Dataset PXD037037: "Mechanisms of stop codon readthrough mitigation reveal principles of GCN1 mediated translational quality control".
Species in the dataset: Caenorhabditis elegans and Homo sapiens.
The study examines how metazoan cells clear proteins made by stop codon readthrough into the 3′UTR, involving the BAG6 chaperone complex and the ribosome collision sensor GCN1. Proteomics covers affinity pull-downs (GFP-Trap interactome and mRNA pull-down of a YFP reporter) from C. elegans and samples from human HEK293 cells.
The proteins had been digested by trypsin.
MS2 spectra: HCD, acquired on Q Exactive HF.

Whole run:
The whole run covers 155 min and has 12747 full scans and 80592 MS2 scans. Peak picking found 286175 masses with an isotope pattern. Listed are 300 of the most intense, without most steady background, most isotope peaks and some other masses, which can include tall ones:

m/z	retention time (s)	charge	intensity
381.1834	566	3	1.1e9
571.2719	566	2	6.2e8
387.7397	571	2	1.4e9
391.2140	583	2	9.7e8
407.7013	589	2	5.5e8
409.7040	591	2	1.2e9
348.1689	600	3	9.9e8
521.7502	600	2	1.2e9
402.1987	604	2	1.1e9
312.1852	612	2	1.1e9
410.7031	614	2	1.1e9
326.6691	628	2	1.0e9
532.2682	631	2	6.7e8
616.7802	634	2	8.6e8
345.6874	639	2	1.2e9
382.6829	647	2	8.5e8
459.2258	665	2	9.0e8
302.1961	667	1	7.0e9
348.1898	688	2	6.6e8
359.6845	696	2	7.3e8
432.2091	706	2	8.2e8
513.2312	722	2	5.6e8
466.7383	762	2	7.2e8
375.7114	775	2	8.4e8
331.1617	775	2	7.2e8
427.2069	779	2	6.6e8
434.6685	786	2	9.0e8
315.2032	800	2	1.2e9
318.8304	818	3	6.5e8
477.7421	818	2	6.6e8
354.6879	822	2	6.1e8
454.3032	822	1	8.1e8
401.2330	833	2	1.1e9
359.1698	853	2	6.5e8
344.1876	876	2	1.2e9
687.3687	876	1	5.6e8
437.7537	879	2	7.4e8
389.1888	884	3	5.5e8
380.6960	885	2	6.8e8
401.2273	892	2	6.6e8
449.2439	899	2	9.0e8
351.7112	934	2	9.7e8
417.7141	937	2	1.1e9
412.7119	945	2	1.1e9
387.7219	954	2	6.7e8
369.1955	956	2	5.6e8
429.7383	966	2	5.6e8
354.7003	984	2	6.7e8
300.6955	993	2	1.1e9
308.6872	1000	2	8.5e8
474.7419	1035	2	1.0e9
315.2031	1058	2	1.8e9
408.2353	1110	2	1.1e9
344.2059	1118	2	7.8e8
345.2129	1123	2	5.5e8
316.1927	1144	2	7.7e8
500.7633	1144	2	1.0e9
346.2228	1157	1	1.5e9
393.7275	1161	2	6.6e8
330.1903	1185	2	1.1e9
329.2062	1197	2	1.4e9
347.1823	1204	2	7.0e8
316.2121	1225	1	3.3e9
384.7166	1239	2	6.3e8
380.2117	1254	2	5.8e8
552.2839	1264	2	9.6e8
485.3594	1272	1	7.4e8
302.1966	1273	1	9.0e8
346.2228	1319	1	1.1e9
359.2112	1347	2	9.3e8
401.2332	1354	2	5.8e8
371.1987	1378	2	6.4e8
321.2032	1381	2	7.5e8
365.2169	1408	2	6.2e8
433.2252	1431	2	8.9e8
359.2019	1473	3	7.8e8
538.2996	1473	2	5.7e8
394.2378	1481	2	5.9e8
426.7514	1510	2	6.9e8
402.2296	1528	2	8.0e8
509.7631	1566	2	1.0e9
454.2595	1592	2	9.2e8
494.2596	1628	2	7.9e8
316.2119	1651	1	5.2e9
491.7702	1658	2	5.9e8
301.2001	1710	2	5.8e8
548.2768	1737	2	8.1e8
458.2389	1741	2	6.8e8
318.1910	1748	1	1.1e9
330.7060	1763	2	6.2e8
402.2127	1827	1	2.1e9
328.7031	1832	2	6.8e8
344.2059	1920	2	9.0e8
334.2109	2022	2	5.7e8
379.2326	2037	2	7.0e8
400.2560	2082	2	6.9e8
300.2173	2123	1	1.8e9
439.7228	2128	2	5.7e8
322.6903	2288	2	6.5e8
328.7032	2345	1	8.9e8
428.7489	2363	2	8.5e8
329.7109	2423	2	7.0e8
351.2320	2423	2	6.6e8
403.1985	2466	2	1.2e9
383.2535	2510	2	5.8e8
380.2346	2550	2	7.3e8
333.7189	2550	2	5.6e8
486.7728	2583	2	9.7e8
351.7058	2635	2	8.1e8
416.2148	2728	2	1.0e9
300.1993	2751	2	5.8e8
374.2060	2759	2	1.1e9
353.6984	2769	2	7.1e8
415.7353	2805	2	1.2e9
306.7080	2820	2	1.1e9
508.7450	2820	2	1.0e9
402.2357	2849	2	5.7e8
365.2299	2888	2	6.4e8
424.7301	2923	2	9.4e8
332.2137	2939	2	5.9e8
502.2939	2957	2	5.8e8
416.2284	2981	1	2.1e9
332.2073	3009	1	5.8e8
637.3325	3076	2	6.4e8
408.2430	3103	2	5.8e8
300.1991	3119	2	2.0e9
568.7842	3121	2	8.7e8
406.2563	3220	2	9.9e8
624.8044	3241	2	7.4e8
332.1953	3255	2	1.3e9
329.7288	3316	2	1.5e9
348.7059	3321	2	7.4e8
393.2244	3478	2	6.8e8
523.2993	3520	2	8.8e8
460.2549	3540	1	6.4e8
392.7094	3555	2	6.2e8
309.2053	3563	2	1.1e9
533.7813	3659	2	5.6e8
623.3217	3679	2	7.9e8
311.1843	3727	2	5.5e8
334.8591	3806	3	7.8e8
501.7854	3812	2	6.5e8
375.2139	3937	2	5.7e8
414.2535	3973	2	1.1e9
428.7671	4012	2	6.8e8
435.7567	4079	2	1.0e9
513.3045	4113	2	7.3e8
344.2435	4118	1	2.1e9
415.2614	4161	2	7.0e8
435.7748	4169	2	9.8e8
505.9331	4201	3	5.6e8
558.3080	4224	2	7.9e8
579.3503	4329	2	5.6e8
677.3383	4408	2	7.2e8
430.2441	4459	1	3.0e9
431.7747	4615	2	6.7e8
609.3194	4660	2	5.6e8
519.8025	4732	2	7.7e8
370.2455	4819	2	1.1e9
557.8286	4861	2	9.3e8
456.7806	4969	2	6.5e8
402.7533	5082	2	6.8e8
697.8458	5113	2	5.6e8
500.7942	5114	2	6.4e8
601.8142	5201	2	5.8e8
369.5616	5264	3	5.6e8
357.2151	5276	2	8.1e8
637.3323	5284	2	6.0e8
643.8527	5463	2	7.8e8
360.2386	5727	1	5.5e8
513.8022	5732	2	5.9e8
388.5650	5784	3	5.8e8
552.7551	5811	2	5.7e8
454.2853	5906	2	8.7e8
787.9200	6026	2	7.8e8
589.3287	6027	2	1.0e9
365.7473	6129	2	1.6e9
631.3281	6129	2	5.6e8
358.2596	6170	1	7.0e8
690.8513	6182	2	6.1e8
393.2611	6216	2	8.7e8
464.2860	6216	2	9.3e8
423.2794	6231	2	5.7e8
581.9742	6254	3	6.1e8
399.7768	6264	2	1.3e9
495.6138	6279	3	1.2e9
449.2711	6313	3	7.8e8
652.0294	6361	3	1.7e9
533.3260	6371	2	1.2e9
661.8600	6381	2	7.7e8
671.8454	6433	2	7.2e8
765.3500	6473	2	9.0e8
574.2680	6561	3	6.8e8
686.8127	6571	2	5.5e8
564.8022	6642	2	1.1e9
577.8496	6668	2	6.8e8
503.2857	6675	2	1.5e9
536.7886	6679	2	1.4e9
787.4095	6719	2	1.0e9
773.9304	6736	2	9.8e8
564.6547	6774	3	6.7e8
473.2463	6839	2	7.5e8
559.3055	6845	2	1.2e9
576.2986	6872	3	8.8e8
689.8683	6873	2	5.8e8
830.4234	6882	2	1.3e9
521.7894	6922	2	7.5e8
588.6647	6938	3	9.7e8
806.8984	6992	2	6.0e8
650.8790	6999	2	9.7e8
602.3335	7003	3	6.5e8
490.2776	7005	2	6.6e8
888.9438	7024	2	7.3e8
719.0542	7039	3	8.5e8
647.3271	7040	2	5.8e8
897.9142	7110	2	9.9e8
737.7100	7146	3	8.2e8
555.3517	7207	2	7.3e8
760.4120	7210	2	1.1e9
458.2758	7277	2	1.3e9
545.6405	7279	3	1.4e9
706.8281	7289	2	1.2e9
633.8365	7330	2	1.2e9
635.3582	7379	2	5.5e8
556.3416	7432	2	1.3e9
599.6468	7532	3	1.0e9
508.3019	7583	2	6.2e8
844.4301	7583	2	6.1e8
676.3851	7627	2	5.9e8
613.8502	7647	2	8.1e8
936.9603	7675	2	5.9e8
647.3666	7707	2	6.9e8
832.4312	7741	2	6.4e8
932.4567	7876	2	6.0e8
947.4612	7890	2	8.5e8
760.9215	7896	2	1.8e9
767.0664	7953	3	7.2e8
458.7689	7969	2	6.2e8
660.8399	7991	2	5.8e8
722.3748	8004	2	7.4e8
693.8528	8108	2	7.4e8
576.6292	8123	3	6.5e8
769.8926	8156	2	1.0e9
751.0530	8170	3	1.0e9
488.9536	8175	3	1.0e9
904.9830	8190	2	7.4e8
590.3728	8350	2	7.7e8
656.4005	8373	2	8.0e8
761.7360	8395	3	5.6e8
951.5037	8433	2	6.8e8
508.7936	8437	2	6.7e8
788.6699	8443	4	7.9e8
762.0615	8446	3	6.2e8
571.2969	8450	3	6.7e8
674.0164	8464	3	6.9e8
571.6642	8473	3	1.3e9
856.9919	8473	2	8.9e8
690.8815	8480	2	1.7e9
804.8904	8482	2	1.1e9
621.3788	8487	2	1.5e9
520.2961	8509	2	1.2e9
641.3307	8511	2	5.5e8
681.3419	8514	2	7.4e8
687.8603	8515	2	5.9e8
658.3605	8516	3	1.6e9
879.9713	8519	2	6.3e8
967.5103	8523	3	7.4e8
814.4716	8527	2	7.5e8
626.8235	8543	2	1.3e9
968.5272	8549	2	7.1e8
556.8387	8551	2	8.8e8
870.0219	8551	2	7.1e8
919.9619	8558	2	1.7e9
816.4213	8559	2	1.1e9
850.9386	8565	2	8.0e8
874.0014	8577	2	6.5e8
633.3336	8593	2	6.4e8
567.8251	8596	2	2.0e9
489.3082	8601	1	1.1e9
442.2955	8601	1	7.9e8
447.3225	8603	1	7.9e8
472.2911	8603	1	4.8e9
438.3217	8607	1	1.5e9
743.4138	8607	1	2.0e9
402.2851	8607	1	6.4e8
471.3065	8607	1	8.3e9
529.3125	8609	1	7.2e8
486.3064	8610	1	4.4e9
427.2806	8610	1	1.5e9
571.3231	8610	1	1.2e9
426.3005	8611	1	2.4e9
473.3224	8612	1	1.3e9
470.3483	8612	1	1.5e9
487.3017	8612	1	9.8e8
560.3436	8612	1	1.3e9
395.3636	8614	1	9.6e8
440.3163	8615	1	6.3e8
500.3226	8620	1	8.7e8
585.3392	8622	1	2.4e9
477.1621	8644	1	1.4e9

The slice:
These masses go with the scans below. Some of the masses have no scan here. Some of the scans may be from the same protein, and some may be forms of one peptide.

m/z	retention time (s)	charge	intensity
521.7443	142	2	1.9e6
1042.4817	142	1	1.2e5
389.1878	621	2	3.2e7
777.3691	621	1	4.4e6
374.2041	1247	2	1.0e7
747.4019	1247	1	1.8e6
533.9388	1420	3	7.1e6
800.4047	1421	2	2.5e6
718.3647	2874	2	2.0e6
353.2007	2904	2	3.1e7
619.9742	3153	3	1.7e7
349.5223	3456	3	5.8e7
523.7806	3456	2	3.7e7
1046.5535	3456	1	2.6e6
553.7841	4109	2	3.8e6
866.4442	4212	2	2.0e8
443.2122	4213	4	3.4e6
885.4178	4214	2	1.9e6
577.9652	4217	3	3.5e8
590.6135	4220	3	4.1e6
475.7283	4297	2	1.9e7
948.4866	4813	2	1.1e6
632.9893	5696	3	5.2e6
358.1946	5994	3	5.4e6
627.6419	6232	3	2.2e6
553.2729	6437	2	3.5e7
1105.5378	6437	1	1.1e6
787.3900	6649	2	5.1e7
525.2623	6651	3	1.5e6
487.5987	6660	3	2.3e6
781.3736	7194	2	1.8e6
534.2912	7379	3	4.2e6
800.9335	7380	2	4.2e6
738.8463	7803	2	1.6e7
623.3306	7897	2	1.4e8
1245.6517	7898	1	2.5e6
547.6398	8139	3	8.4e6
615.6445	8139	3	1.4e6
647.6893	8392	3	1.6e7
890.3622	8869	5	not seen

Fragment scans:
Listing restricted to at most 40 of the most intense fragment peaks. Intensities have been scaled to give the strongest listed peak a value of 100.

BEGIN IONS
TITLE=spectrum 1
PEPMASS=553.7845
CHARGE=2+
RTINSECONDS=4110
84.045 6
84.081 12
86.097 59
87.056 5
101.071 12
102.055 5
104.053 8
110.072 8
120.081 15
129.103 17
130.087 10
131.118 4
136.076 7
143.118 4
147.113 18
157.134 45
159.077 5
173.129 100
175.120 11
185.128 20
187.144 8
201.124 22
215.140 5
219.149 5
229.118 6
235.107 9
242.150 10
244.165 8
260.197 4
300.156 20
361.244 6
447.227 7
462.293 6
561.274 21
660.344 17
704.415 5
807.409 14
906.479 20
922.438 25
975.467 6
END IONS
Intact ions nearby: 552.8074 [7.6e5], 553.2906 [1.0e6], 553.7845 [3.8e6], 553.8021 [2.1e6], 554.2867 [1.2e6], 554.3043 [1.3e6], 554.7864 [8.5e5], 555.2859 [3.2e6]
Call: ALDFVNSQGR
Posterior probability: 0.99
Close rivals: -
Protein: Peptidase M1 leukotriene A4 hydrolase/aminopeptidase C-terminal domain-containing protein (ltah-1.2, O44183)
Fragment assignments: 84.045 immonium Q-NH3; 86.097 immonium L/I; 87.056 immonium N; 101.071 immonium Q; 120.081 immonium F; 157.134 a2; 175.120 y1; 185.128 b2; 229.118 internal-LD; 300.156 b3; 447.227 b4; 561.274 y5; 660.344 b6; 807.409 y7; 922.438 y8
Probable second peptide in the scan: TVSDLETTIK (2+, m/z 553.80): 147.113 y1; 201.124 b2; 260.197 y2; 361.244 y3; 462.293 y4; 704.415 y6; 906.479 y8

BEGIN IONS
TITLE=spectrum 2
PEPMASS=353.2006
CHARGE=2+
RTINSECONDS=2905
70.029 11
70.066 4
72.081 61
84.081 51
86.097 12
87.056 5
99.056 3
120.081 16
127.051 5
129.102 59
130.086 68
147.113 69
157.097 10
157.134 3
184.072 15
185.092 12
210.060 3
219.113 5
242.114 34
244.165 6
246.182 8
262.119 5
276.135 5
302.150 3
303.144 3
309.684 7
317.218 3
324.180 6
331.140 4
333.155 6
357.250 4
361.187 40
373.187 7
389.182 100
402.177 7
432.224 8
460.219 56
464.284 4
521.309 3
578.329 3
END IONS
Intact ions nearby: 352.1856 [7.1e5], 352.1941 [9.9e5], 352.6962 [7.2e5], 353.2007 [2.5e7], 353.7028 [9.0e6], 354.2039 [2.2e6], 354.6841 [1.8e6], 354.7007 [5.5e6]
Call: SPGFGIK
Posterior probability: 0.50
Close rivals: something else 0.50
Protein: Pre-mRNA-processing factor 40 homolog B (PRPF40B, Q6NWY9, Homo sapiens), if the peptide is right
Fragment assignments: 70.066 immonium P; 84.081 immonium K-NH3; 86.097 immonium L/I; 120.081 immonium F; 129.102 y1-H2O; 130.086 y1-NH3; 147.113 y1; 157.097 a2; 185.092 b2; 242.114 b3; 262.119 internal-GFG; 302.150 internal-PGF; 309.684 y6++; 317.218 y3; 361.187 a4; 389.182 b4; 464.284 y4; 521.309 y5

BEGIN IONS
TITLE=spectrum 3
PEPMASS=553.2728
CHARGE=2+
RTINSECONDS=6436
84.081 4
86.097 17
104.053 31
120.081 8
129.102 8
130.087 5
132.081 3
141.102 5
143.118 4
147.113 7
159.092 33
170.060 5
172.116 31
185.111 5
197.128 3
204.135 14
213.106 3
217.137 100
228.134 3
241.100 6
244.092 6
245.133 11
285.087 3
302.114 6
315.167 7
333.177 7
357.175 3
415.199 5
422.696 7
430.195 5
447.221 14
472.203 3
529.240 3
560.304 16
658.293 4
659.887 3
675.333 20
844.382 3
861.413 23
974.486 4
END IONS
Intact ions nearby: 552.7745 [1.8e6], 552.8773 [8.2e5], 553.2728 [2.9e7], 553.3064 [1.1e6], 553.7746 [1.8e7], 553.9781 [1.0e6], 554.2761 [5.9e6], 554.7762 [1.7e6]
Call: MLWDLNEGK
Posterior probability: 0.99
Close rivals: -
Protein: Small ribosomal subunit protein RACK1 (rack-1, Q21215) (or a close relative)
Fragment assignments: 84.081 immonium K-NH3; 86.097 immonium L/I; 104.053 immonium M; 129.102 y1-H2O; 130.087 y1-NH3; 147.113 y1; 159.092 immonium W; 204.135 y2; 217.137 a2; 228.134 internal-LN; 244.092 internal-NE; 245.133 b2; 302.114 internal-WD; 315.167 y3-H2O; 333.177 y3; 357.175 internal-LNE; 415.199 internal-LWD; 422.696 y7-NH3++; 430.195 y4-NH3; 447.221 y4; 472.203 internal-DLNE; 529.240 internal-WDLN; 560.304 y5; 675.333 y6; 844.382 y7-NH3; 861.413 y7

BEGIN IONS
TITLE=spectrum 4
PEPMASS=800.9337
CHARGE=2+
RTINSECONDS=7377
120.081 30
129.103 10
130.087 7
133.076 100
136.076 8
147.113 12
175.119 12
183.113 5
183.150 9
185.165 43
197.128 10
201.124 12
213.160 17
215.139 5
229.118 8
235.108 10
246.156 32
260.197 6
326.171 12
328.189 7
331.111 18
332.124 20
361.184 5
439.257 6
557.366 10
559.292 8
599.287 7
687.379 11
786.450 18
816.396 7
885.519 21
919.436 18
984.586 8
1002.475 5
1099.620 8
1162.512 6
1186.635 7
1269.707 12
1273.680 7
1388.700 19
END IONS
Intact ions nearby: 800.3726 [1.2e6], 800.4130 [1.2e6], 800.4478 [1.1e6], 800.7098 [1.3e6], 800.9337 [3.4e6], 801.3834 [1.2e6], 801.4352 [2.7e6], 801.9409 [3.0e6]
Call: VIDSSDVVVQVVDAR
Posterior probability: 0.99
Close rivals: -
Protein: Nucleolar GTP-binding protein 2 (ngp-1, Q9XXN4)
Fragment assignments: 175.119 y1; 185.165 a2; 213.160 b2; 246.156 y2; 328.189 b3; 361.184 y3; 687.379 y6; 786.450 y7; 885.519 y8; 984.586 y9; 1099.620 y10; 1186.635 y11; 1273.680 y12; 1388.700 y13

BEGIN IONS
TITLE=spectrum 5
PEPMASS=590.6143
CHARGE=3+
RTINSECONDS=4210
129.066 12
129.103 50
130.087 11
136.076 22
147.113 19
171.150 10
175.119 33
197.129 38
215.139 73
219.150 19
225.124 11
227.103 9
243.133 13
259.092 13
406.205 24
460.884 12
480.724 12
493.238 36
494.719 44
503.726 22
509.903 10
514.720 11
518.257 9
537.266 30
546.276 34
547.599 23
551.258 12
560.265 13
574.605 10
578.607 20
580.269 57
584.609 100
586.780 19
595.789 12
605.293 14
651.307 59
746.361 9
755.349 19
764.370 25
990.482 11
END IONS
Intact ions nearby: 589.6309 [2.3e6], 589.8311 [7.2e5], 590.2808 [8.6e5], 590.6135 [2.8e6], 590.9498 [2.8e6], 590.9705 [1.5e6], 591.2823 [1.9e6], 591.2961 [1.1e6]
Call: EIEELKPEIASSGSSR and a calcium ion in place of two protons (+37.947 Da), position not fixed by the fragments
Posterior probability: 0.90
Close rivals: -
Protein: Small ribosomal subunit protein RACK1 (rack-1, Q21215)
Fragment assignments: 175.119 y1; 215.139 a2; 225.124 b2-H2O; 227.103 internal-PE; 243.133 b2; 406.205 y4; 493.238 y5; 494.719 b8-H2O++; 503.726 b8++; 509.903 y14+++; 547.599 y15+++; 551.258 b9-H2O++; 560.265 b9++; 580.269 y6; 584.609 precursor-H2O+++; 586.780 b10-H2O++; 595.789 b10++; 651.307 y7; 755.349 y14-H2O++; 990.482 y10

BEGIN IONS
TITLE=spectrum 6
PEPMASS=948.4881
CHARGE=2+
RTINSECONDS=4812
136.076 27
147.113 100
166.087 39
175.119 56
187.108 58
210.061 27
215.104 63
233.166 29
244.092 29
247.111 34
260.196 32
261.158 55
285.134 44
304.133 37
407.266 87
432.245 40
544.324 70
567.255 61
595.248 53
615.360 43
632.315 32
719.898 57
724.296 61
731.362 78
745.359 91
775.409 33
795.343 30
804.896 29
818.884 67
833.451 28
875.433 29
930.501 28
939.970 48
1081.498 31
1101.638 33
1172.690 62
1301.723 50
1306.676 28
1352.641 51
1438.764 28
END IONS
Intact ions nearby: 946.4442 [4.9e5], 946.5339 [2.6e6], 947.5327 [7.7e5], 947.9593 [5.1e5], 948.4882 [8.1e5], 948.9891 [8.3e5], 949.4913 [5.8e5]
Call: DVDQHEATK[Carbamidomethyl]SIAHFLK
Posterior probability: 0.70
Close rivals: something else 0.30
Protein: Small ribosomal subunit protein eS19 (rps-19, O18650), if the peptide is right
Fragment assignments: 147.113 y1; 187.108 a2; 215.104 b2; 233.166 internal-FL-CO; 244.092 internal-DQ; 260.196 y2; 261.158 internal-FL; 285.134 internal-HF; 407.266 y3; 544.324 y4; 567.255 a5; 595.248 b5; 615.360 y5; 719.898 y12++; 724.296 b6; 745.359 b13++; 775.409 y13-NH3++; 818.884 b14++; 875.433 b15++; 939.970 precursor-NH3++; 1081.498 b9; 1101.638 y9; 1172.690 y10; 1301.723 y11; 1352.641 b12; 1438.764 y12

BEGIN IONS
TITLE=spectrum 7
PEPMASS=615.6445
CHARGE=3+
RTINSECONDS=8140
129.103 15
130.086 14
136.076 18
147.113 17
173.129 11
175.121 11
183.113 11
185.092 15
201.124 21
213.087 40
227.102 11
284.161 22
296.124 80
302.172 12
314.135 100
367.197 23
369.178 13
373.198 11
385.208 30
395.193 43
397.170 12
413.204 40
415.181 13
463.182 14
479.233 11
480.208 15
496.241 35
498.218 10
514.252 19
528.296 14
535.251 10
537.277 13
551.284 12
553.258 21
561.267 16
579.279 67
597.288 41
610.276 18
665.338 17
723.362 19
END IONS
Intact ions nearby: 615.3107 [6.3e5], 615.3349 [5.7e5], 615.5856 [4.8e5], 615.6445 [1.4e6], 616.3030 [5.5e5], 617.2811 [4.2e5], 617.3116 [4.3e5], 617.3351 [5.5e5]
Call: NHGGLMIIDEVQTGFGR via the M+1 peak
Posterior probability: 0.85
Close rivals: something else 0.15
Protein: Ethanolamine-phosphate phospho-lyase homolog 1 (eppl-1, P91408)
Fragment assignments: 175.121 y1; 479.233 b5; 537.277 y5; 610.276 b6; 665.338 y6; 723.362 b7

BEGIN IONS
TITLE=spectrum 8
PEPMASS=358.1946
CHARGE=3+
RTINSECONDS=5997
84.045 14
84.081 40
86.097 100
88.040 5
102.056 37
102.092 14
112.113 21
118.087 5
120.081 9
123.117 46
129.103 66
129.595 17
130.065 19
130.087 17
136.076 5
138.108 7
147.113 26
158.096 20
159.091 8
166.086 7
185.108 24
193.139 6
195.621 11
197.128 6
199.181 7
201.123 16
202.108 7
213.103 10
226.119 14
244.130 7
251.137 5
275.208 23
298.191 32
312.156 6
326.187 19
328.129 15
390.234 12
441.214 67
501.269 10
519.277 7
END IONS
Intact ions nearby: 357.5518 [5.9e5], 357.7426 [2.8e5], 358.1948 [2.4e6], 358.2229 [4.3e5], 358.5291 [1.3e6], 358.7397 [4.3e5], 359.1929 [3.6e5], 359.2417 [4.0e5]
Call: [Delta:H(2)C(2)]-IWDLEDKK
Posterior probability: 0.80
Close rivals: [Delta:H(2)C(2)]-LWDLEDKK 0.10
Protein: Small ribosomal subunit protein RACK1 (rack-1, Q21215) (or a close relative)
Fragment assignments (top candidate): 84.045 immonium E-H2O; 84.081 immonium K-NH3; 86.097 immonium L/I; 88.040 immonium D; 102.056 immonium E; 112.113 a1; 129.103 y1-H2O; 129.595 y2-NH3++; 130.087 y1-NH3; 138.108 y2++; 147.113 y1; 159.091 immonium W; 195.621 y3++; 244.130 internal-DK; 251.137 y4-H2O++; 275.208 y2; 298.191 a2; 326.187 b2; 390.234 y3; 441.214 b3; 501.269 y4-H2O; 519.277 y4

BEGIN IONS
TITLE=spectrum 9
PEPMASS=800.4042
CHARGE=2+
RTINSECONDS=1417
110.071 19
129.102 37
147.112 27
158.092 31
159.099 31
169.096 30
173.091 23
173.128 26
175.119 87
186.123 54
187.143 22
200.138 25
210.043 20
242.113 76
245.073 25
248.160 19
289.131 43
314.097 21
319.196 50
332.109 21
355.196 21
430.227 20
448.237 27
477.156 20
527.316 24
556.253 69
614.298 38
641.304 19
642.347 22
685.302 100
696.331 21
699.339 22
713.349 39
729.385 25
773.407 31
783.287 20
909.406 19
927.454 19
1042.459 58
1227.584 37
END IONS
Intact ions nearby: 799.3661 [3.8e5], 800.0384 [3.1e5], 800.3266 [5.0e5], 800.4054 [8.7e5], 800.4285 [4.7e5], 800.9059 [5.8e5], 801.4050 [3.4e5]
Call: ATSIK[Carbamidomethyl]DVDQHEATK
Posterior probability: 0.75
Close rivals: something else 0.25
Protein: Small ribosomal subunit protein eS19 (rps-19, O18650), if the peptide is right
Fragment assignments: 110.071 immonium H; 129.102 y1-H2O; 147.112 y1; 173.091 b2; 242.113 b3-H2O; 248.160 y2; 319.196 y3; 355.196 b4-H2O; 430.227 y4-H2O; 448.237 y4; 614.298 y10++; 641.304 b11++; 696.331 y6-NH3; 713.349 y6; 927.454 y8; 1042.459 y9; 1227.584 y10

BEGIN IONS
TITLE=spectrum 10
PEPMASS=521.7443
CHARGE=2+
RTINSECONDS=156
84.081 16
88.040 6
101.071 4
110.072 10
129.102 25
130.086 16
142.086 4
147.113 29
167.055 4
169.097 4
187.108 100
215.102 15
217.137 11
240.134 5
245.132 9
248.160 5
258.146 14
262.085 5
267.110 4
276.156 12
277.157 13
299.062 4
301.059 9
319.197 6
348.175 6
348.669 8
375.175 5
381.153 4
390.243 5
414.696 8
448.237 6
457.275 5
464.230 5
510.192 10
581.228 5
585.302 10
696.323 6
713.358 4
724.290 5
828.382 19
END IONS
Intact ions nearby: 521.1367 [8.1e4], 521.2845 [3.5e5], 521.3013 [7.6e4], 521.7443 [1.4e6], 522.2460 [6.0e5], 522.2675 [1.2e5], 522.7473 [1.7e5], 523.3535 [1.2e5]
Call: DVDQHEATK
Posterior probability: 0.99
Close rivals: -
Protein: Small ribosomal subunit protein eS19 (rps-19, O18650)
Fragment assignments: 84.081 immonium K-NH3; 88.040 a1; 101.071 immonium Q; 110.072 immonium H; 129.102 y1-H2O; 130.086 y1-NH3; 147.113 y1; 187.108 a2; 215.102 b2; 248.160 y2; 267.110 internal-HE; 319.197 y3; 348.175 y6-H2O++; 348.669 y6-NH3++; 381.153 internal-DQH; 414.696 y7++; 448.237 y4; 464.230 y8++; 510.192 internal-DQHE; 585.302 y5; 713.358 y6; 724.290 b6; 828.382 y7

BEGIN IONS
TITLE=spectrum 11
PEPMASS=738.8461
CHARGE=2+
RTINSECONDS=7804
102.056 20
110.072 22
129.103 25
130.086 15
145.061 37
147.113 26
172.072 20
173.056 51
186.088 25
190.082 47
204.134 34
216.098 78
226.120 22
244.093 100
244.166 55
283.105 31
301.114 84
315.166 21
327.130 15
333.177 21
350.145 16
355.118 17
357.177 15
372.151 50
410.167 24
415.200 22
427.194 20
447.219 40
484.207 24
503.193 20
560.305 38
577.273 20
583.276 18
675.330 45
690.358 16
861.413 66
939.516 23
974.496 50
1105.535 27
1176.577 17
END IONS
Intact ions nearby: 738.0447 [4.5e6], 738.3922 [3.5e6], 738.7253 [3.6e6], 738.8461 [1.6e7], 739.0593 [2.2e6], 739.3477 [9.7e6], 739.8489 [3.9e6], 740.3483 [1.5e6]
Relative to scan 3, this peptide measures about 371.15 Da heavier. Shared peaks include that scan's y1, y2, y3, y4, y5, y6 and y7.
Call: DGQAMLWDLNEGK
Posterior probability: 0.99
Close rivals: -
Protein: Small ribosomal subunit protein RACK1 (rack-1, Q21215) (or a close relative)
Fragment assignments: 102.056 immonium E; 129.103 y1-H2O; 130.086 y1-NH3; 145.061 a2; 147.113 y1; 173.056 b2; 186.088 internal-GQ; 204.134 y2; 216.098 internal-NE-CO; 244.093 internal-NE; 283.105 b3-H2O; 301.114 b3; 315.166 y3-H2O; 333.177 y3; 357.177 internal-LNE; 372.151 b4; 415.200 internal-LWD; 447.219 y4; 503.193 b5; 560.305 y5; 675.330 y6; 861.413 y7; 974.496 y8; 1105.535 y9; 1176.577 y10

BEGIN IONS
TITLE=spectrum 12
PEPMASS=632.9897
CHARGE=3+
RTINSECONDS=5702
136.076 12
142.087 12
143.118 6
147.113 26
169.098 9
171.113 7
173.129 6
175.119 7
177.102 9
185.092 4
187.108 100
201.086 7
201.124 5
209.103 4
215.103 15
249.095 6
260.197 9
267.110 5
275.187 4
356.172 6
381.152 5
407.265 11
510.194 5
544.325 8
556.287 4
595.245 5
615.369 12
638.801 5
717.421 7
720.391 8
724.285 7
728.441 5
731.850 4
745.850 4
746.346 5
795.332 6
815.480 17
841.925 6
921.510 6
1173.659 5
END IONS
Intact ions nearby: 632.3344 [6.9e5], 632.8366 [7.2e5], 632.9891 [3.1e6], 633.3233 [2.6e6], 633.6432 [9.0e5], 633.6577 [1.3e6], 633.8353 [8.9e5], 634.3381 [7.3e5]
Against scan 10, the neutral mass is about 854.47 Da heavier. Shared peaks include scan 10's b2, b6 and y1. Shifted by that mass, divided by the ion's charge: scan 10's y3 to 1173.659 (y10 here), y7++ to 841.925 (y14++ here).
Call: DVDQHEATK[Carboxymethyl]SIAHFLK
Posterior probability: 0.75
Close rivals: something else 0.25
Protein: Small ribosomal subunit protein eS19 (rps-19, O18650), if the peptide is right
Fragment assignments: 147.113 y1; 173.129 internal-SI-CO; 187.108 a2; 201.086 internal-EA; 201.124 internal-SI; 209.103 internal-AH; 215.103 b2; 260.197 y2; 267.110 internal-HE; 356.172 internal-AHF; 381.152 internal-DQH; 407.265 y3; 510.194 internal-DQHE; 544.325 y4; 595.245 b5; 615.369 y5; 720.391 y12++; 724.285 b6; 728.441 y6; 745.850 b13++; 746.346 b13++ isotope; 795.332 b7; 815.480 y7; 841.925 y14++; 1173.659 y10

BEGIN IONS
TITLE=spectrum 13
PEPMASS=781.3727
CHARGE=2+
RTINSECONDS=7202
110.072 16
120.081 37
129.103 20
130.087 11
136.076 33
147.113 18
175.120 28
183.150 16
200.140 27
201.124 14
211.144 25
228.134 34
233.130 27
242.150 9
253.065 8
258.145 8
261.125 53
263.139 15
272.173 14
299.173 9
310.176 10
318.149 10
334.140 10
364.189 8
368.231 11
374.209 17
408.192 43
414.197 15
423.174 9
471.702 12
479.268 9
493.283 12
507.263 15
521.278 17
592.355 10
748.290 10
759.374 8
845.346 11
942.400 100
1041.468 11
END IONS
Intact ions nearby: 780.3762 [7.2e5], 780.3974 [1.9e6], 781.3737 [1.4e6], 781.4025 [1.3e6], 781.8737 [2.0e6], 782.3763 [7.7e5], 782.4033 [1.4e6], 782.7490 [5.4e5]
Call: not identified

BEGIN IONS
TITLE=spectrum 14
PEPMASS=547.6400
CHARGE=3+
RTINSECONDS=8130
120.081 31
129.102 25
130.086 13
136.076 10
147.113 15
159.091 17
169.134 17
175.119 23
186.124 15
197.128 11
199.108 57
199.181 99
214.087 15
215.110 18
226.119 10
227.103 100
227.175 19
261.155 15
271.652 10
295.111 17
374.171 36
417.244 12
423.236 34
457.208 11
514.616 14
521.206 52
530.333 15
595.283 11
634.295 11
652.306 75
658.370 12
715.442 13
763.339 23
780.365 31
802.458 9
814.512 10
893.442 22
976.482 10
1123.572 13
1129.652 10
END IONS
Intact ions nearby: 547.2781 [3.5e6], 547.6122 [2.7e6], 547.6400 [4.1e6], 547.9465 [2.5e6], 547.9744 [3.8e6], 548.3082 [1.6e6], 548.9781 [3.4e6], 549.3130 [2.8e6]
Call: VPEWSDLVK[Carbamidomethyl]LGVNK
Posterior probability: 0.90
Close rivals: -
Protein: Small ribosomal subunit protein eS19 (rps-19, O18650)
Fragment assignments: 129.102 y1-H2O; 130.086 y1-NH3; 147.113 y1; 159.091 immonium W; 169.134 a2; 197.128 b2; 261.155 y2; 417.244 y4; 514.616 y13+++; 530.333 y5; 658.370 y11++; 715.442 y6; 814.512 y7; 1129.652 y10

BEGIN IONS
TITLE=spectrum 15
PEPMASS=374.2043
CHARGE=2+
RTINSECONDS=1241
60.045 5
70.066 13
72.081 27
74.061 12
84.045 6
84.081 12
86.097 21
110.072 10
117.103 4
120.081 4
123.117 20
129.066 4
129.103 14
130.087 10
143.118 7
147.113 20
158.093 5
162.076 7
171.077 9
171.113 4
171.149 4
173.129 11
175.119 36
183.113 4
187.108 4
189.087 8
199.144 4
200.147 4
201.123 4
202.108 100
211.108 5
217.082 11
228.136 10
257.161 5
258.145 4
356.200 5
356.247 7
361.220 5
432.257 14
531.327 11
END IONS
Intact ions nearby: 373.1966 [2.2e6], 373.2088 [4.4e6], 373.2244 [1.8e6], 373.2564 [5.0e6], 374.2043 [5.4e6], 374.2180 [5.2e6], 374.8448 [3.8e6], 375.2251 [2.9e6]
Call: TDVASVR
Posterior probability: 0.95
Close rivals: -
Protein: Nucleolar GTP-binding protein 2 (ngp-1, Q9XXN4)
Fragment assignments: 60.045 immonium S; 72.081 immonium V; 74.061 a1; 158.093 y1-NH3; 175.119 y1; 189.087 a2; 217.082 b2; 257.161 y2-NH3; 258.145 internal-VAS; 361.220 y3; 432.257 y4; 531.327 y5

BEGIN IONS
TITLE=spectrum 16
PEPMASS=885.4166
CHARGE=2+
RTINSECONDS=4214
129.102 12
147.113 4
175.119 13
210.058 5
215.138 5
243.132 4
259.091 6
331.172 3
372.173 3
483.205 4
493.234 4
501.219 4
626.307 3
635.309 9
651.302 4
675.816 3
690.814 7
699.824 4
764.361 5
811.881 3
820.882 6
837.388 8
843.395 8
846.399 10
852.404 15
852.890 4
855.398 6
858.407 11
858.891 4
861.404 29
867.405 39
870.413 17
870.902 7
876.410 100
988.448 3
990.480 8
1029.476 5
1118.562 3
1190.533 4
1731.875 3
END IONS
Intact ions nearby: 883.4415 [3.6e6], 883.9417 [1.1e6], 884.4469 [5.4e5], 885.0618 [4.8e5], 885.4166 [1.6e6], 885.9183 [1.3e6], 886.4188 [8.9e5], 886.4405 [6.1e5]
Same neutral mass and time as scan 5, whose b2, y5, y7 and y10 recur. So this is probably the same peptide, although on its own this scan gives no match.
Call: no peptide assigned

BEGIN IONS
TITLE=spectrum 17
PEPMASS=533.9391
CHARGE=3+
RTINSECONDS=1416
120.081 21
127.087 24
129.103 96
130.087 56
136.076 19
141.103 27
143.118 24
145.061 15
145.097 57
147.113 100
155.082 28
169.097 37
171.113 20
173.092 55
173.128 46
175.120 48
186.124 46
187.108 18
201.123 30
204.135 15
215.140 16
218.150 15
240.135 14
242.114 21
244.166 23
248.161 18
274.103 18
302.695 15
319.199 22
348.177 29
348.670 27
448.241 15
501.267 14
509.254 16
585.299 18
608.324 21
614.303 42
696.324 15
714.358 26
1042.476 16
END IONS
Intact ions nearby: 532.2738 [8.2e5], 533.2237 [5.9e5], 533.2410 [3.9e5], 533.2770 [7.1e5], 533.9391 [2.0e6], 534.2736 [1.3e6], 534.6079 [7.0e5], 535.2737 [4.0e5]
Compared with scan 10, this peptide measures about 557.32 Da heavier. Shared peaks include that scan's y1, y2, y3, y4 and y5.
Call: ATSIK[Carbamidomethyl]DVDQHEATK
Posterior probability: 0.75
Close rivals: something else 0.25
Protein: Small ribosomal subunit protein eS19 (rps-19, O18650), if the peptide is right
Fragment assignments: 129.103 y1-H2O; 130.087 y1-NH3; 145.097 a2; 147.113 y1; 155.082 b2-H2O; 173.092 b2; 173.128 internal-SI-CO; 201.123 internal-SI; 242.114 b3-H2O; 248.161 y2; 319.199 y3; 348.177 y6-H2O++; 348.670 y6-NH3++; 448.241 y4; 501.267 internal-SIK[Carbamidomethyl]D; 585.299 y5; 614.303 y10++; 714.358 y12++; 1042.476 y9

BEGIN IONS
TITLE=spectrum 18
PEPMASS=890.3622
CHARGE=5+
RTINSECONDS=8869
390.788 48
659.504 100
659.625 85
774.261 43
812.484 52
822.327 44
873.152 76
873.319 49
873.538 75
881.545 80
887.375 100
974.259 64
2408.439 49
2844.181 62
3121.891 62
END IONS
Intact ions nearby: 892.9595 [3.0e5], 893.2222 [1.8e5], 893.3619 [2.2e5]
Call: none found

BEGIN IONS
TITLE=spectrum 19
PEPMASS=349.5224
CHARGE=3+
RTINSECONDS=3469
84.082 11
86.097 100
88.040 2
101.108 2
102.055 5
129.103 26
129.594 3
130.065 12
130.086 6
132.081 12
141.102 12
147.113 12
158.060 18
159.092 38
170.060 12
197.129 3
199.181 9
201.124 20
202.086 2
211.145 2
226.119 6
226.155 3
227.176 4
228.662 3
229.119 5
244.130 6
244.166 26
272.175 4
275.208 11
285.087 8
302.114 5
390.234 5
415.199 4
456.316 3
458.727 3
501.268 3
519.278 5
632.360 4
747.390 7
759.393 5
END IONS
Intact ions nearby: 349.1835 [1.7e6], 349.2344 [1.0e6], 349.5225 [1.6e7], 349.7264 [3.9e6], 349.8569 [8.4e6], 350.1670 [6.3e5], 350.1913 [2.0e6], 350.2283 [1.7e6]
Call: IWDLEDKK
Posterior probability: 0.90
Close rivals: LWDLEDKK 0.05
Protein: Small ribosomal subunit protein RACK1 (rack-1, Q21215) (or a close relative)
Fragment assignments (top candidate): 84.082 immonium K-NH3; 86.097 immonium L/I; 88.040 immonium D; 101.108 immonium K; 102.055 immonium E; 129.103 y1-H2O; 129.594 y2-NH3++; 130.086 y1-NH3; 147.113 y1; 159.092 immonium W; 201.124 internal-DL-CO; 229.119 internal-DL; 244.130 internal-DK; 272.175 a2; 275.208 y2; 302.114 internal-WD; 390.234 y3; 415.199 b3; 458.727 y7-NH3++; 501.268 y4-H2O; 519.278 y4; 632.360 y5; 747.390 y6

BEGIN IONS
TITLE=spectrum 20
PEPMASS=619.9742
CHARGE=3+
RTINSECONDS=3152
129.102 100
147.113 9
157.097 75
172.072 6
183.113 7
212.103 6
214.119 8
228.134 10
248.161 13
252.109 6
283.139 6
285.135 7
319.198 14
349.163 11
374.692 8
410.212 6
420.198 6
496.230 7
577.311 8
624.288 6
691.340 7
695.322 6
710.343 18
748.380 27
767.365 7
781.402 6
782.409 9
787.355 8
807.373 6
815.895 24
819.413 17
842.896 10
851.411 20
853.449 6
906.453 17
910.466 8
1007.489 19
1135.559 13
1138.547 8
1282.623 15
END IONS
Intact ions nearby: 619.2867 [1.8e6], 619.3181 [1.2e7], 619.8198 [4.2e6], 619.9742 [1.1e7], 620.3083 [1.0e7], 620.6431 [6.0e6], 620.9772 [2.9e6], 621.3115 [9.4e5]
Call: GVAPNHFQTSAGN[Deamidated]C[Carbamidomethyl]LRK
Posterior probability: 0.60
Close rivals: something else 0.40
Protein: Small ribosomal subunit protein eS19 (rps-19, O18650), if the peptide is right
Fragment assignments: 129.102 a2; 147.113 y1; 157.097 b2; 212.103 internal-PN; 228.134 b3; 252.109 internal-NH; 283.139 internal-APN; 285.135 internal-HF; 349.163 internal-PNH; 374.692 y6++; 410.212 y7++; 420.198 internal-APNH; 496.230 internal-PNHF; 624.288 internal-PNHFQ; 710.343 y12++; 748.380 y6; 767.365 y13++; 807.373 y14-NH3++; 815.895 y14++; 819.413 y7; 842.896 y15-NH3++; 851.411 b8; 906.453 y8; 1007.489 y9; 1135.559 y10; 1282.623 y11

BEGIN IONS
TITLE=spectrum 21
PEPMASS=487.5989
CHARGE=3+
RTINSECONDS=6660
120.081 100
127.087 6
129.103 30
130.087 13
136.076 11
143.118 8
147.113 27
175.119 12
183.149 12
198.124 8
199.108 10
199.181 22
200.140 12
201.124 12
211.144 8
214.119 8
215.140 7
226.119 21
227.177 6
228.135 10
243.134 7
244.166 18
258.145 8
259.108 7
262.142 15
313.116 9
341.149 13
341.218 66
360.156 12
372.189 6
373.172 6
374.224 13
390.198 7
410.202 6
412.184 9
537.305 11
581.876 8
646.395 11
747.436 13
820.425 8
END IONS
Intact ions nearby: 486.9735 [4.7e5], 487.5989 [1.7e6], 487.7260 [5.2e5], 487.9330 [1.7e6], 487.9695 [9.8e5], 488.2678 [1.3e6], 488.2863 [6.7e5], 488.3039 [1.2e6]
Call: SKIEVFGPFDPPK
Posterior probability: 0.75
Close rivals: something else 0.25
Protein: Acyl carrier protein (ndab-2, Q20122), if the peptide is right
Fragment assignments: 120.081 immonium F; 129.103 y1-H2O; 130.087 y1-NH3; 147.113 y1; 198.124 b2-H2O; 199.108 b2-NH3; 215.140 internal-IE-CO; 243.134 internal-IE; 244.166 y2; 341.218 y3; 360.156 internal-PFD

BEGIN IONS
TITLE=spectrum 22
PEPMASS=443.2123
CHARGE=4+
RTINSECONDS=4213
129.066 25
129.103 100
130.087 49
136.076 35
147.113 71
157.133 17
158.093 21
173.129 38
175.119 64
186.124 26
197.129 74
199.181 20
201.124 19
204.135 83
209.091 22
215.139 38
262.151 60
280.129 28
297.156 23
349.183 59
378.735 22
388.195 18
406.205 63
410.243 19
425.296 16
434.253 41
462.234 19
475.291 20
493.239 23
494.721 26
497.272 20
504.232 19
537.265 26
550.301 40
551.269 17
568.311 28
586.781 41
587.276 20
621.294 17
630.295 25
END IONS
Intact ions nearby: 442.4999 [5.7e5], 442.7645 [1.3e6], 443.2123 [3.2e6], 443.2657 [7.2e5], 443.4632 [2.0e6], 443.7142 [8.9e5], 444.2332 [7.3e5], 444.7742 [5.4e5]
Call: EIEELKPEIASSGSSR with a calcium ion in place of two protons (+37.947 Da) (unlocalised)
Posterior probability: 0.40
Close rivals: something else 0.60
Protein: Small ribosomal subunit protein RACK1 (rack-1, Q21215), if the peptide is right
Fragment assignments: 158.093 y1-NH3; 175.119 y1; 215.139 a2; 262.151 y2; 349.183 y3; 388.195 y4-H2O; 406.205 y4; 493.239 y5; 494.721 b8-H2O++; 586.781 b10-H2O++; 587.276 b10-NH3++; 630.295 b11-H2O++

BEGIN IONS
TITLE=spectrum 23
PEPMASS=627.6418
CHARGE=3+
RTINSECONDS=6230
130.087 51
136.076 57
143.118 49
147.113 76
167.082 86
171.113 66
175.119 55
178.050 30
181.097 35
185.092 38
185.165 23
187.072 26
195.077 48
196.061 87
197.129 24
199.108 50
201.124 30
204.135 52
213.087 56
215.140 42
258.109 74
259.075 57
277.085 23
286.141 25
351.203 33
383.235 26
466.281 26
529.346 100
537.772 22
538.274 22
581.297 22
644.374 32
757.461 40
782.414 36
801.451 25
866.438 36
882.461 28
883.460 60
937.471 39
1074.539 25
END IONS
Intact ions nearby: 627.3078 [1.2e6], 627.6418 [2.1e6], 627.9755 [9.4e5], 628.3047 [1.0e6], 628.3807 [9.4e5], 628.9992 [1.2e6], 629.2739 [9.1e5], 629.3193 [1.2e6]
Call: EM[Oxidation]PTIAFHASINNSFGK via the M+1 peak
Posterior probability: 0.90
Close rivals: -
Protein: Nucleolar GTP-binding protein 2 (ngp-1, Q9XXN4)
Fragment assignments: 130.087 y1-NH3; 147.113 y1; 204.135 y2; 213.087 b2-CH4SO; 259.075 b2-H2O; 277.085 b2; 351.203 y3; 537.772 y10++; 538.274 y10++ isotope; 866.438 y8; 937.471 y9; 1074.539 y10

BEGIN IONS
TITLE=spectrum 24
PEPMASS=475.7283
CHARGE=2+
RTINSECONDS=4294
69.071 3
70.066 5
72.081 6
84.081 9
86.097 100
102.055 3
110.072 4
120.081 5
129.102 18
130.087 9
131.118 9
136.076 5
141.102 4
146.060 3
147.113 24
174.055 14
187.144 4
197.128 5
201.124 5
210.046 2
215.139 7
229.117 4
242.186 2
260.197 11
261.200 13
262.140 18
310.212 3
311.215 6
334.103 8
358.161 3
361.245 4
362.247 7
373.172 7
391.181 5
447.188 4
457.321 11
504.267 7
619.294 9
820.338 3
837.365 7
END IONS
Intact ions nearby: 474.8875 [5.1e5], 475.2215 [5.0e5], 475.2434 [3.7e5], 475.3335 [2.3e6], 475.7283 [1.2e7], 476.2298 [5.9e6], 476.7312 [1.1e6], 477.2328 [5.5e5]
Call: IW[Dioxidation]DLEDK
Posterior probability: 0.80
Close rivals: LW[Dioxidation]DLEDK 0.10
Protein: Small ribosomal subunit protein RACK1 (rack-1, Q21215) (or a close relative)
Fragment assignments (top candidate): 84.081 immonium K-NH3; 86.097 immonium L/I; 102.055 immonium E; 129.102 y1-H2O; 130.087 y1-NH3; 147.113 y1; 201.124 internal-DL-CO; 229.117 internal-DL; 262.140 y2; 334.103 internal-W[Dioxidation]D; 358.161 internal-DLE; 373.172 y3-H2O; 391.181 y3; 447.188 b3; 504.267 y4; 619.294 y5; 820.338 y6-NH3; 837.365 y6

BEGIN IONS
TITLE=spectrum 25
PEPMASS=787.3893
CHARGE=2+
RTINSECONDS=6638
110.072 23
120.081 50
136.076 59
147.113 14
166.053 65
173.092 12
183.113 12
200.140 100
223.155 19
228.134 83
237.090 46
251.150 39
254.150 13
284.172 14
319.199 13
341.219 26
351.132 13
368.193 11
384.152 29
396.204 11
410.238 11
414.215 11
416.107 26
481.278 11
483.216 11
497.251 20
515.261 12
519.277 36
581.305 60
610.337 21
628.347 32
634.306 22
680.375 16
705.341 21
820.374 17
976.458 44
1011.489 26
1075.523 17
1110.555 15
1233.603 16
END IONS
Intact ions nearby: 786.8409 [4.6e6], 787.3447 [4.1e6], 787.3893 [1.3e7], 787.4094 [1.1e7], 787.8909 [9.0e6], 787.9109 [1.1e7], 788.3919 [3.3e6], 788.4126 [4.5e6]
Call: HLYTLPGNDVINAM[Oxidation]
Posterior probability: 0.99
Close rivals: -
Protein: Small ribosomal subunit protein RACK1 (rack-1, Q21215)
Fragment assignments: 110.072 immonium H; 136.076 immonium Y; 166.053 y1; 173.092 y2-CH4SO; 223.155 a2; 237.090 y2; 251.150 b2; 351.132 y3; 384.152 internal-PGND; 396.204 b3-H2O; 414.215 b3; 497.251 b4-H2O; 515.261 b4; 610.337 b5-H2O; 628.347 b5; 1011.489 b9; 1110.555 b10

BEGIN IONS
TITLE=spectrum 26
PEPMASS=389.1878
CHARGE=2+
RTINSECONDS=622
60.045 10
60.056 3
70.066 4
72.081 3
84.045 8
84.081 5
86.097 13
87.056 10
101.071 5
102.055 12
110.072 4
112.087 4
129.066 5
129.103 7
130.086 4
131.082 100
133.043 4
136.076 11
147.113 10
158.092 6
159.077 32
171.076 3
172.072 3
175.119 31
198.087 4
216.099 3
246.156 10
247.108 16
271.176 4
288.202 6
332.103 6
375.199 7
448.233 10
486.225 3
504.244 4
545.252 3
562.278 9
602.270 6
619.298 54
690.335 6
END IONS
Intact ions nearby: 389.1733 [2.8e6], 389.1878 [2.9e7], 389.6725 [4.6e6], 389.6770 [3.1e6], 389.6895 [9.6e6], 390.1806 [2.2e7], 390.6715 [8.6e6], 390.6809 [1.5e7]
Call: SAGNC[Carbamidomethyl]LR
Posterior probability: 0.99
Close rivals: -
Protein: Small ribosomal subunit protein eS19 (rps-19, O18650)
Fragment assignments: 60.045 a1; 86.097 immonium L/I; 87.056 immonium N; 101.071 internal-AG-CO; 112.087 immonium R-NH3; 129.066 internal-AG; 131.082 a2; 133.043 immonium C(cam); 158.092 y1-NH3; 159.077 b2; 172.072 internal-GN; 175.119 y1; 198.087 b3-H2O; 216.099 b3; 271.176 y2-NH3; 288.202 y2; 332.103 internal-GNC[Carbamidomethyl]; 448.233 y3; 545.252 y4-NH3; 562.278 y4; 602.270 y5-NH3; 619.298 y5; 690.335 y6

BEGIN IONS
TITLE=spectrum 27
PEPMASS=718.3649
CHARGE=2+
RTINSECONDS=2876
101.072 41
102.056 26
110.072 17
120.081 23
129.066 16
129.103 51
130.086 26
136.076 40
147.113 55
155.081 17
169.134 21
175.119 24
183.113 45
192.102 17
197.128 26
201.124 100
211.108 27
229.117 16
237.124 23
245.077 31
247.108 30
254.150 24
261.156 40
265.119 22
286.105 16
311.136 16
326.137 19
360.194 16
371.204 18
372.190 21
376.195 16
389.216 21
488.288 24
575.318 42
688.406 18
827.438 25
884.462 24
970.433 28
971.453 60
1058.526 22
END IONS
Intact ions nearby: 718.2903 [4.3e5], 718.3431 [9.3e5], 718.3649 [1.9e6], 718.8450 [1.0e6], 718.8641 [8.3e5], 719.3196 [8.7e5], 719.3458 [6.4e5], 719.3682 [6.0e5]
Call: YTLSSGPGGQNVQK
Posterior probability: 0.85
Close rivals: something else 0.15
Protein: Large ribosomal subunit protein mL62 (mrpl-58, Q95QC2)
Fragment assignments: 101.072 immonium Q; 129.103 y1-H2O; 130.086 y1-NH3; 136.076 immonium Y; 147.113 y1; 237.124 a2; 247.108 b2-H2O; 265.119 b2; 360.194 b3-H2O; 488.288 y4; 827.438 y8; 884.462 y9; 1058.526 y11

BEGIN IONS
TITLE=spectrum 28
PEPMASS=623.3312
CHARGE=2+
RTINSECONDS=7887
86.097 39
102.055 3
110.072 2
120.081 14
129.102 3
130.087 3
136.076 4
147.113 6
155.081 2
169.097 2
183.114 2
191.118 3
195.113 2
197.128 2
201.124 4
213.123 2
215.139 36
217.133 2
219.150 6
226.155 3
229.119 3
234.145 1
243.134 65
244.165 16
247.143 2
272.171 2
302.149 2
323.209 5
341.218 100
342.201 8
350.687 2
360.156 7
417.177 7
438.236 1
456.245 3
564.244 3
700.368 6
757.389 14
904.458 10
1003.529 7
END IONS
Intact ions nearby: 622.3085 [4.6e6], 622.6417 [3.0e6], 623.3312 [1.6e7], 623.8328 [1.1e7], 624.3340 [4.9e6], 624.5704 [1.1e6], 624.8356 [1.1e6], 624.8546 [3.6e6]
Call: IEVFGPFDPPK
Posterior probability: 0.99
Close rivals: -
Protein: Acyl carrier protein (ndab-2, Q20122)
Fragment assignments: 86.097 immonium L/I; 102.055 immonium E; 120.081 immonium F; 129.102 y1-H2O; 130.087 y1-NH3; 147.113 y1; 155.081 internal-GP; 195.113 internal-PP; 201.124 internal-EV-CO; 215.139 a2; 219.150 internal-VF-CO; 226.155 y2-H2O; 229.119 internal-EV; 243.134 b2; 244.165 y2; 247.143 internal-VF; 302.149 internal-FGP; 323.209 y3-H2O; 341.218 y3; 342.201 b3; 350.687 y6++; 360.156 internal-PFD; 417.177 internal-GPFD; 438.236 y4-H2O; 456.245 y4; 700.368 y6; 757.389 y7; 904.458 y8; 1003.529 y9

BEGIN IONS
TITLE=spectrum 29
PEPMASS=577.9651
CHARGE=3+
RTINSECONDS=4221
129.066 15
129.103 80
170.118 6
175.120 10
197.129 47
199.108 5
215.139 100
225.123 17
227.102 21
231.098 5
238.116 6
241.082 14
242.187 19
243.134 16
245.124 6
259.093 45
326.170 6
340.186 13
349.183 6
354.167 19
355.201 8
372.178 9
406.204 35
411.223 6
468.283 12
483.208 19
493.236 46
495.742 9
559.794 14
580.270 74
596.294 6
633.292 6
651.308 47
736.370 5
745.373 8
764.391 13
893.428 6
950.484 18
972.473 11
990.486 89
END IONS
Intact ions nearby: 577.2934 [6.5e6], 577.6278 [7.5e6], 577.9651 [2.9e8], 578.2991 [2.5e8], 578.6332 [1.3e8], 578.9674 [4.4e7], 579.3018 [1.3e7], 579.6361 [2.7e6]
Relative to scan 5, this peptide measures about 37.95 Da lighter. Shared peaks include scan 5's b2, y1, y4, y5, y6, y7 and y10.
Call: EIEELKPEIASSGSSR
Posterior probability: 0.99
Close rivals: -
Protein: Small ribosomal subunit protein RACK1 (rack-1, Q21215)
Fragment assignments: 175.120 y1; 199.108 internal-PE-CO; 215.139 a2; 225.123 b2-H2O; 227.102 internal-PE; 231.098 internal-EE-CO; 238.116 y5-H2O++; 241.082 internal-EE-H2O; 242.187 internal-LK; 243.134 b2; 245.124 y2-NH3; 259.093 internal-EE; 340.186 internal-PEI; 349.183 y3; 354.167 b3-H2O; 355.201 internal-KPE; 372.178 b3; 406.204 y4; 411.223 b7-H2O++; 468.283 internal-ELKP; 483.208 b4-H2O; 493.236 y5; 495.742 y10++; 559.794 y11++; 580.270 y6; 596.294 b5-H2O; 633.292 y7-H2O; 651.308 y7; 736.370 y14-H2O++; 745.373 y14++; 764.391 y8; 893.428 y9; 950.484 b8-H2O; 972.473 y10-H2O; 990.486 y10

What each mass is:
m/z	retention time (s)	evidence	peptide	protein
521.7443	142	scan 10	DVDQHEATK	rps-19
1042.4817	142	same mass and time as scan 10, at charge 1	DVDQHEATK	rps-19
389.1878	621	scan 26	SAGNC[Carbamidomethyl]LR	rps-19
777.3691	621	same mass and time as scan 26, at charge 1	SAGNC[Carbamidomethyl]LR	rps-19
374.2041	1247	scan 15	TDVASVR	ngp-1
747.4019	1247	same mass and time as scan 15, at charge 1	TDVASVR	ngp-1
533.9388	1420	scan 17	ATSIK[Carbamidomethyl]DVDQHEATK (uncertain)	rps-19, if the peptide is right
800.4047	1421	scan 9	ATSIK[Carbamidomethyl]DVDQHEATK (uncertain)	rps-19, if the peptide is right
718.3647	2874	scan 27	YTLSSGPGGQNVQK	mrpl-58
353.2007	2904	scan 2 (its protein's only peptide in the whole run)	SPGFGIK (uncertain)	PRPF40B, if the peptide is right (rests on one peptide)
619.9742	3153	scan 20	GVAPNHFQTSAGN[Deamidated]C[Carbamidomethyl]LRK (uncertain)	rps-19, if the peptide is right
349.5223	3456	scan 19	IWDLEDKK	rack-1 (or a close relative)
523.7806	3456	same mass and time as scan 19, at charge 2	IWDLEDKK	rack-1 (or a close relative)
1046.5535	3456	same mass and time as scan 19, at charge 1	IWDLEDKK	rack-1 (or a close relative)
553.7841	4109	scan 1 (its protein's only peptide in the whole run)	ALDFVNSQGR	ltah-1.2 (rests on one peptide)
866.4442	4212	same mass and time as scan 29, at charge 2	EIEELKPEIASSGSSR	rack-1
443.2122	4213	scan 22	EIEELKPEIASSGSSR, carrying a calcium ion in place of two protons (+37.947 Da) at an undetermined site (only a guess)	rack-1, if the peptide is right
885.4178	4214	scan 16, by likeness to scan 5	EIEELKPEIASSGSSR with a calcium ion in place of two protons (+37.947 Da) (unlocalised)	rack-1
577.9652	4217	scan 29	EIEELKPEIASSGSSR	rack-1
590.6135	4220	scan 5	EIEELKPEIASSGSSR + a calcium ion in place of two protons (+37.947 Da) (site open)	rack-1
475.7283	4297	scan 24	IW[Dioxidation]DLEDK (I or L uncertain)	rack-1 (or a close relative)
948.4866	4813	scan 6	DVDQHEATK[Carbamidomethyl]SIAHFLK (uncertain)	rps-19, if the peptide is right
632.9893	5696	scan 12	DVDQHEATK[Carboxymethyl]SIAHFLK (uncertain)	rps-19, if the peptide is right
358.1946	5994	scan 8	[Delta:H(2)C(2)]-IWDLEDKK (I or L uncertain)	rack-1 (or a close relative)
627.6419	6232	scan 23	EM[Oxidation]PTIAFHASINNSFGK via the M+1 peak	ngp-1
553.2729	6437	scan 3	MLWDLNEGK	rack-1 (or a close relative)
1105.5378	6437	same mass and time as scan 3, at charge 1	MLWDLNEGK	rack-1 (or a close relative)
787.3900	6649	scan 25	HLYTLPGNDVINAM[Oxidation]	rack-1
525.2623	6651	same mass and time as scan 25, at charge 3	HLYTLPGNDVINAM[Oxidation]	rack-1
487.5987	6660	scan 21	SKIEVFGPFDPPK (uncertain)	ndab-2, if the peptide is right
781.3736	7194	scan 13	not assigned	-
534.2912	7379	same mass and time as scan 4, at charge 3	VIDSSDVVVQVVDAR	ngp-1
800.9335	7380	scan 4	VIDSSDVVVQVVDAR	ngp-1
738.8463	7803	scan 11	DGQAMLWDLNEGK	rack-1 (or a close relative)
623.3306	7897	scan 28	IEVFGPFDPPK	ndab-2
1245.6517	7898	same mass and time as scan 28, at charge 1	IEVFGPFDPPK	ndab-2
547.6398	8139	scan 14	VPEWSDLVK[Carbamidomethyl]LGVNK	rps-19
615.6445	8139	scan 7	NHGGLMIIDEVQTGFGR via the M+1 peak	eppl-1
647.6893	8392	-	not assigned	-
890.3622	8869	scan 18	not assigned	-

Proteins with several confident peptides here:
- Scans 3, 5, 8, 11, 19, 24, 25 and 29: 6 peptides of Small ribosomal subunit protein RACK1 (rack-1, Q21215). These scans cover residues 219-245 and 264-287 of its 325 residues. 4 of the peptides could also come from a close relative. Scan 22 may belong here too.
- Scans 4, 15 and 23: 3 peptides of Nucleolar GTP-binding protein 2 (ngp-1, Q9XXN4). These scans cover residues 228-242, 290-306 and 585-591 of its 651 residues.
- Scans 10, 14 and 26: 3 peptides of Small ribosomal subunit protein eS19 (rps-19, O18650). These scans cover residues 9-17, 31-44 and 95-101 of its 146 residues. Scans 6, 9, 12, 17 and 20 may belong here too.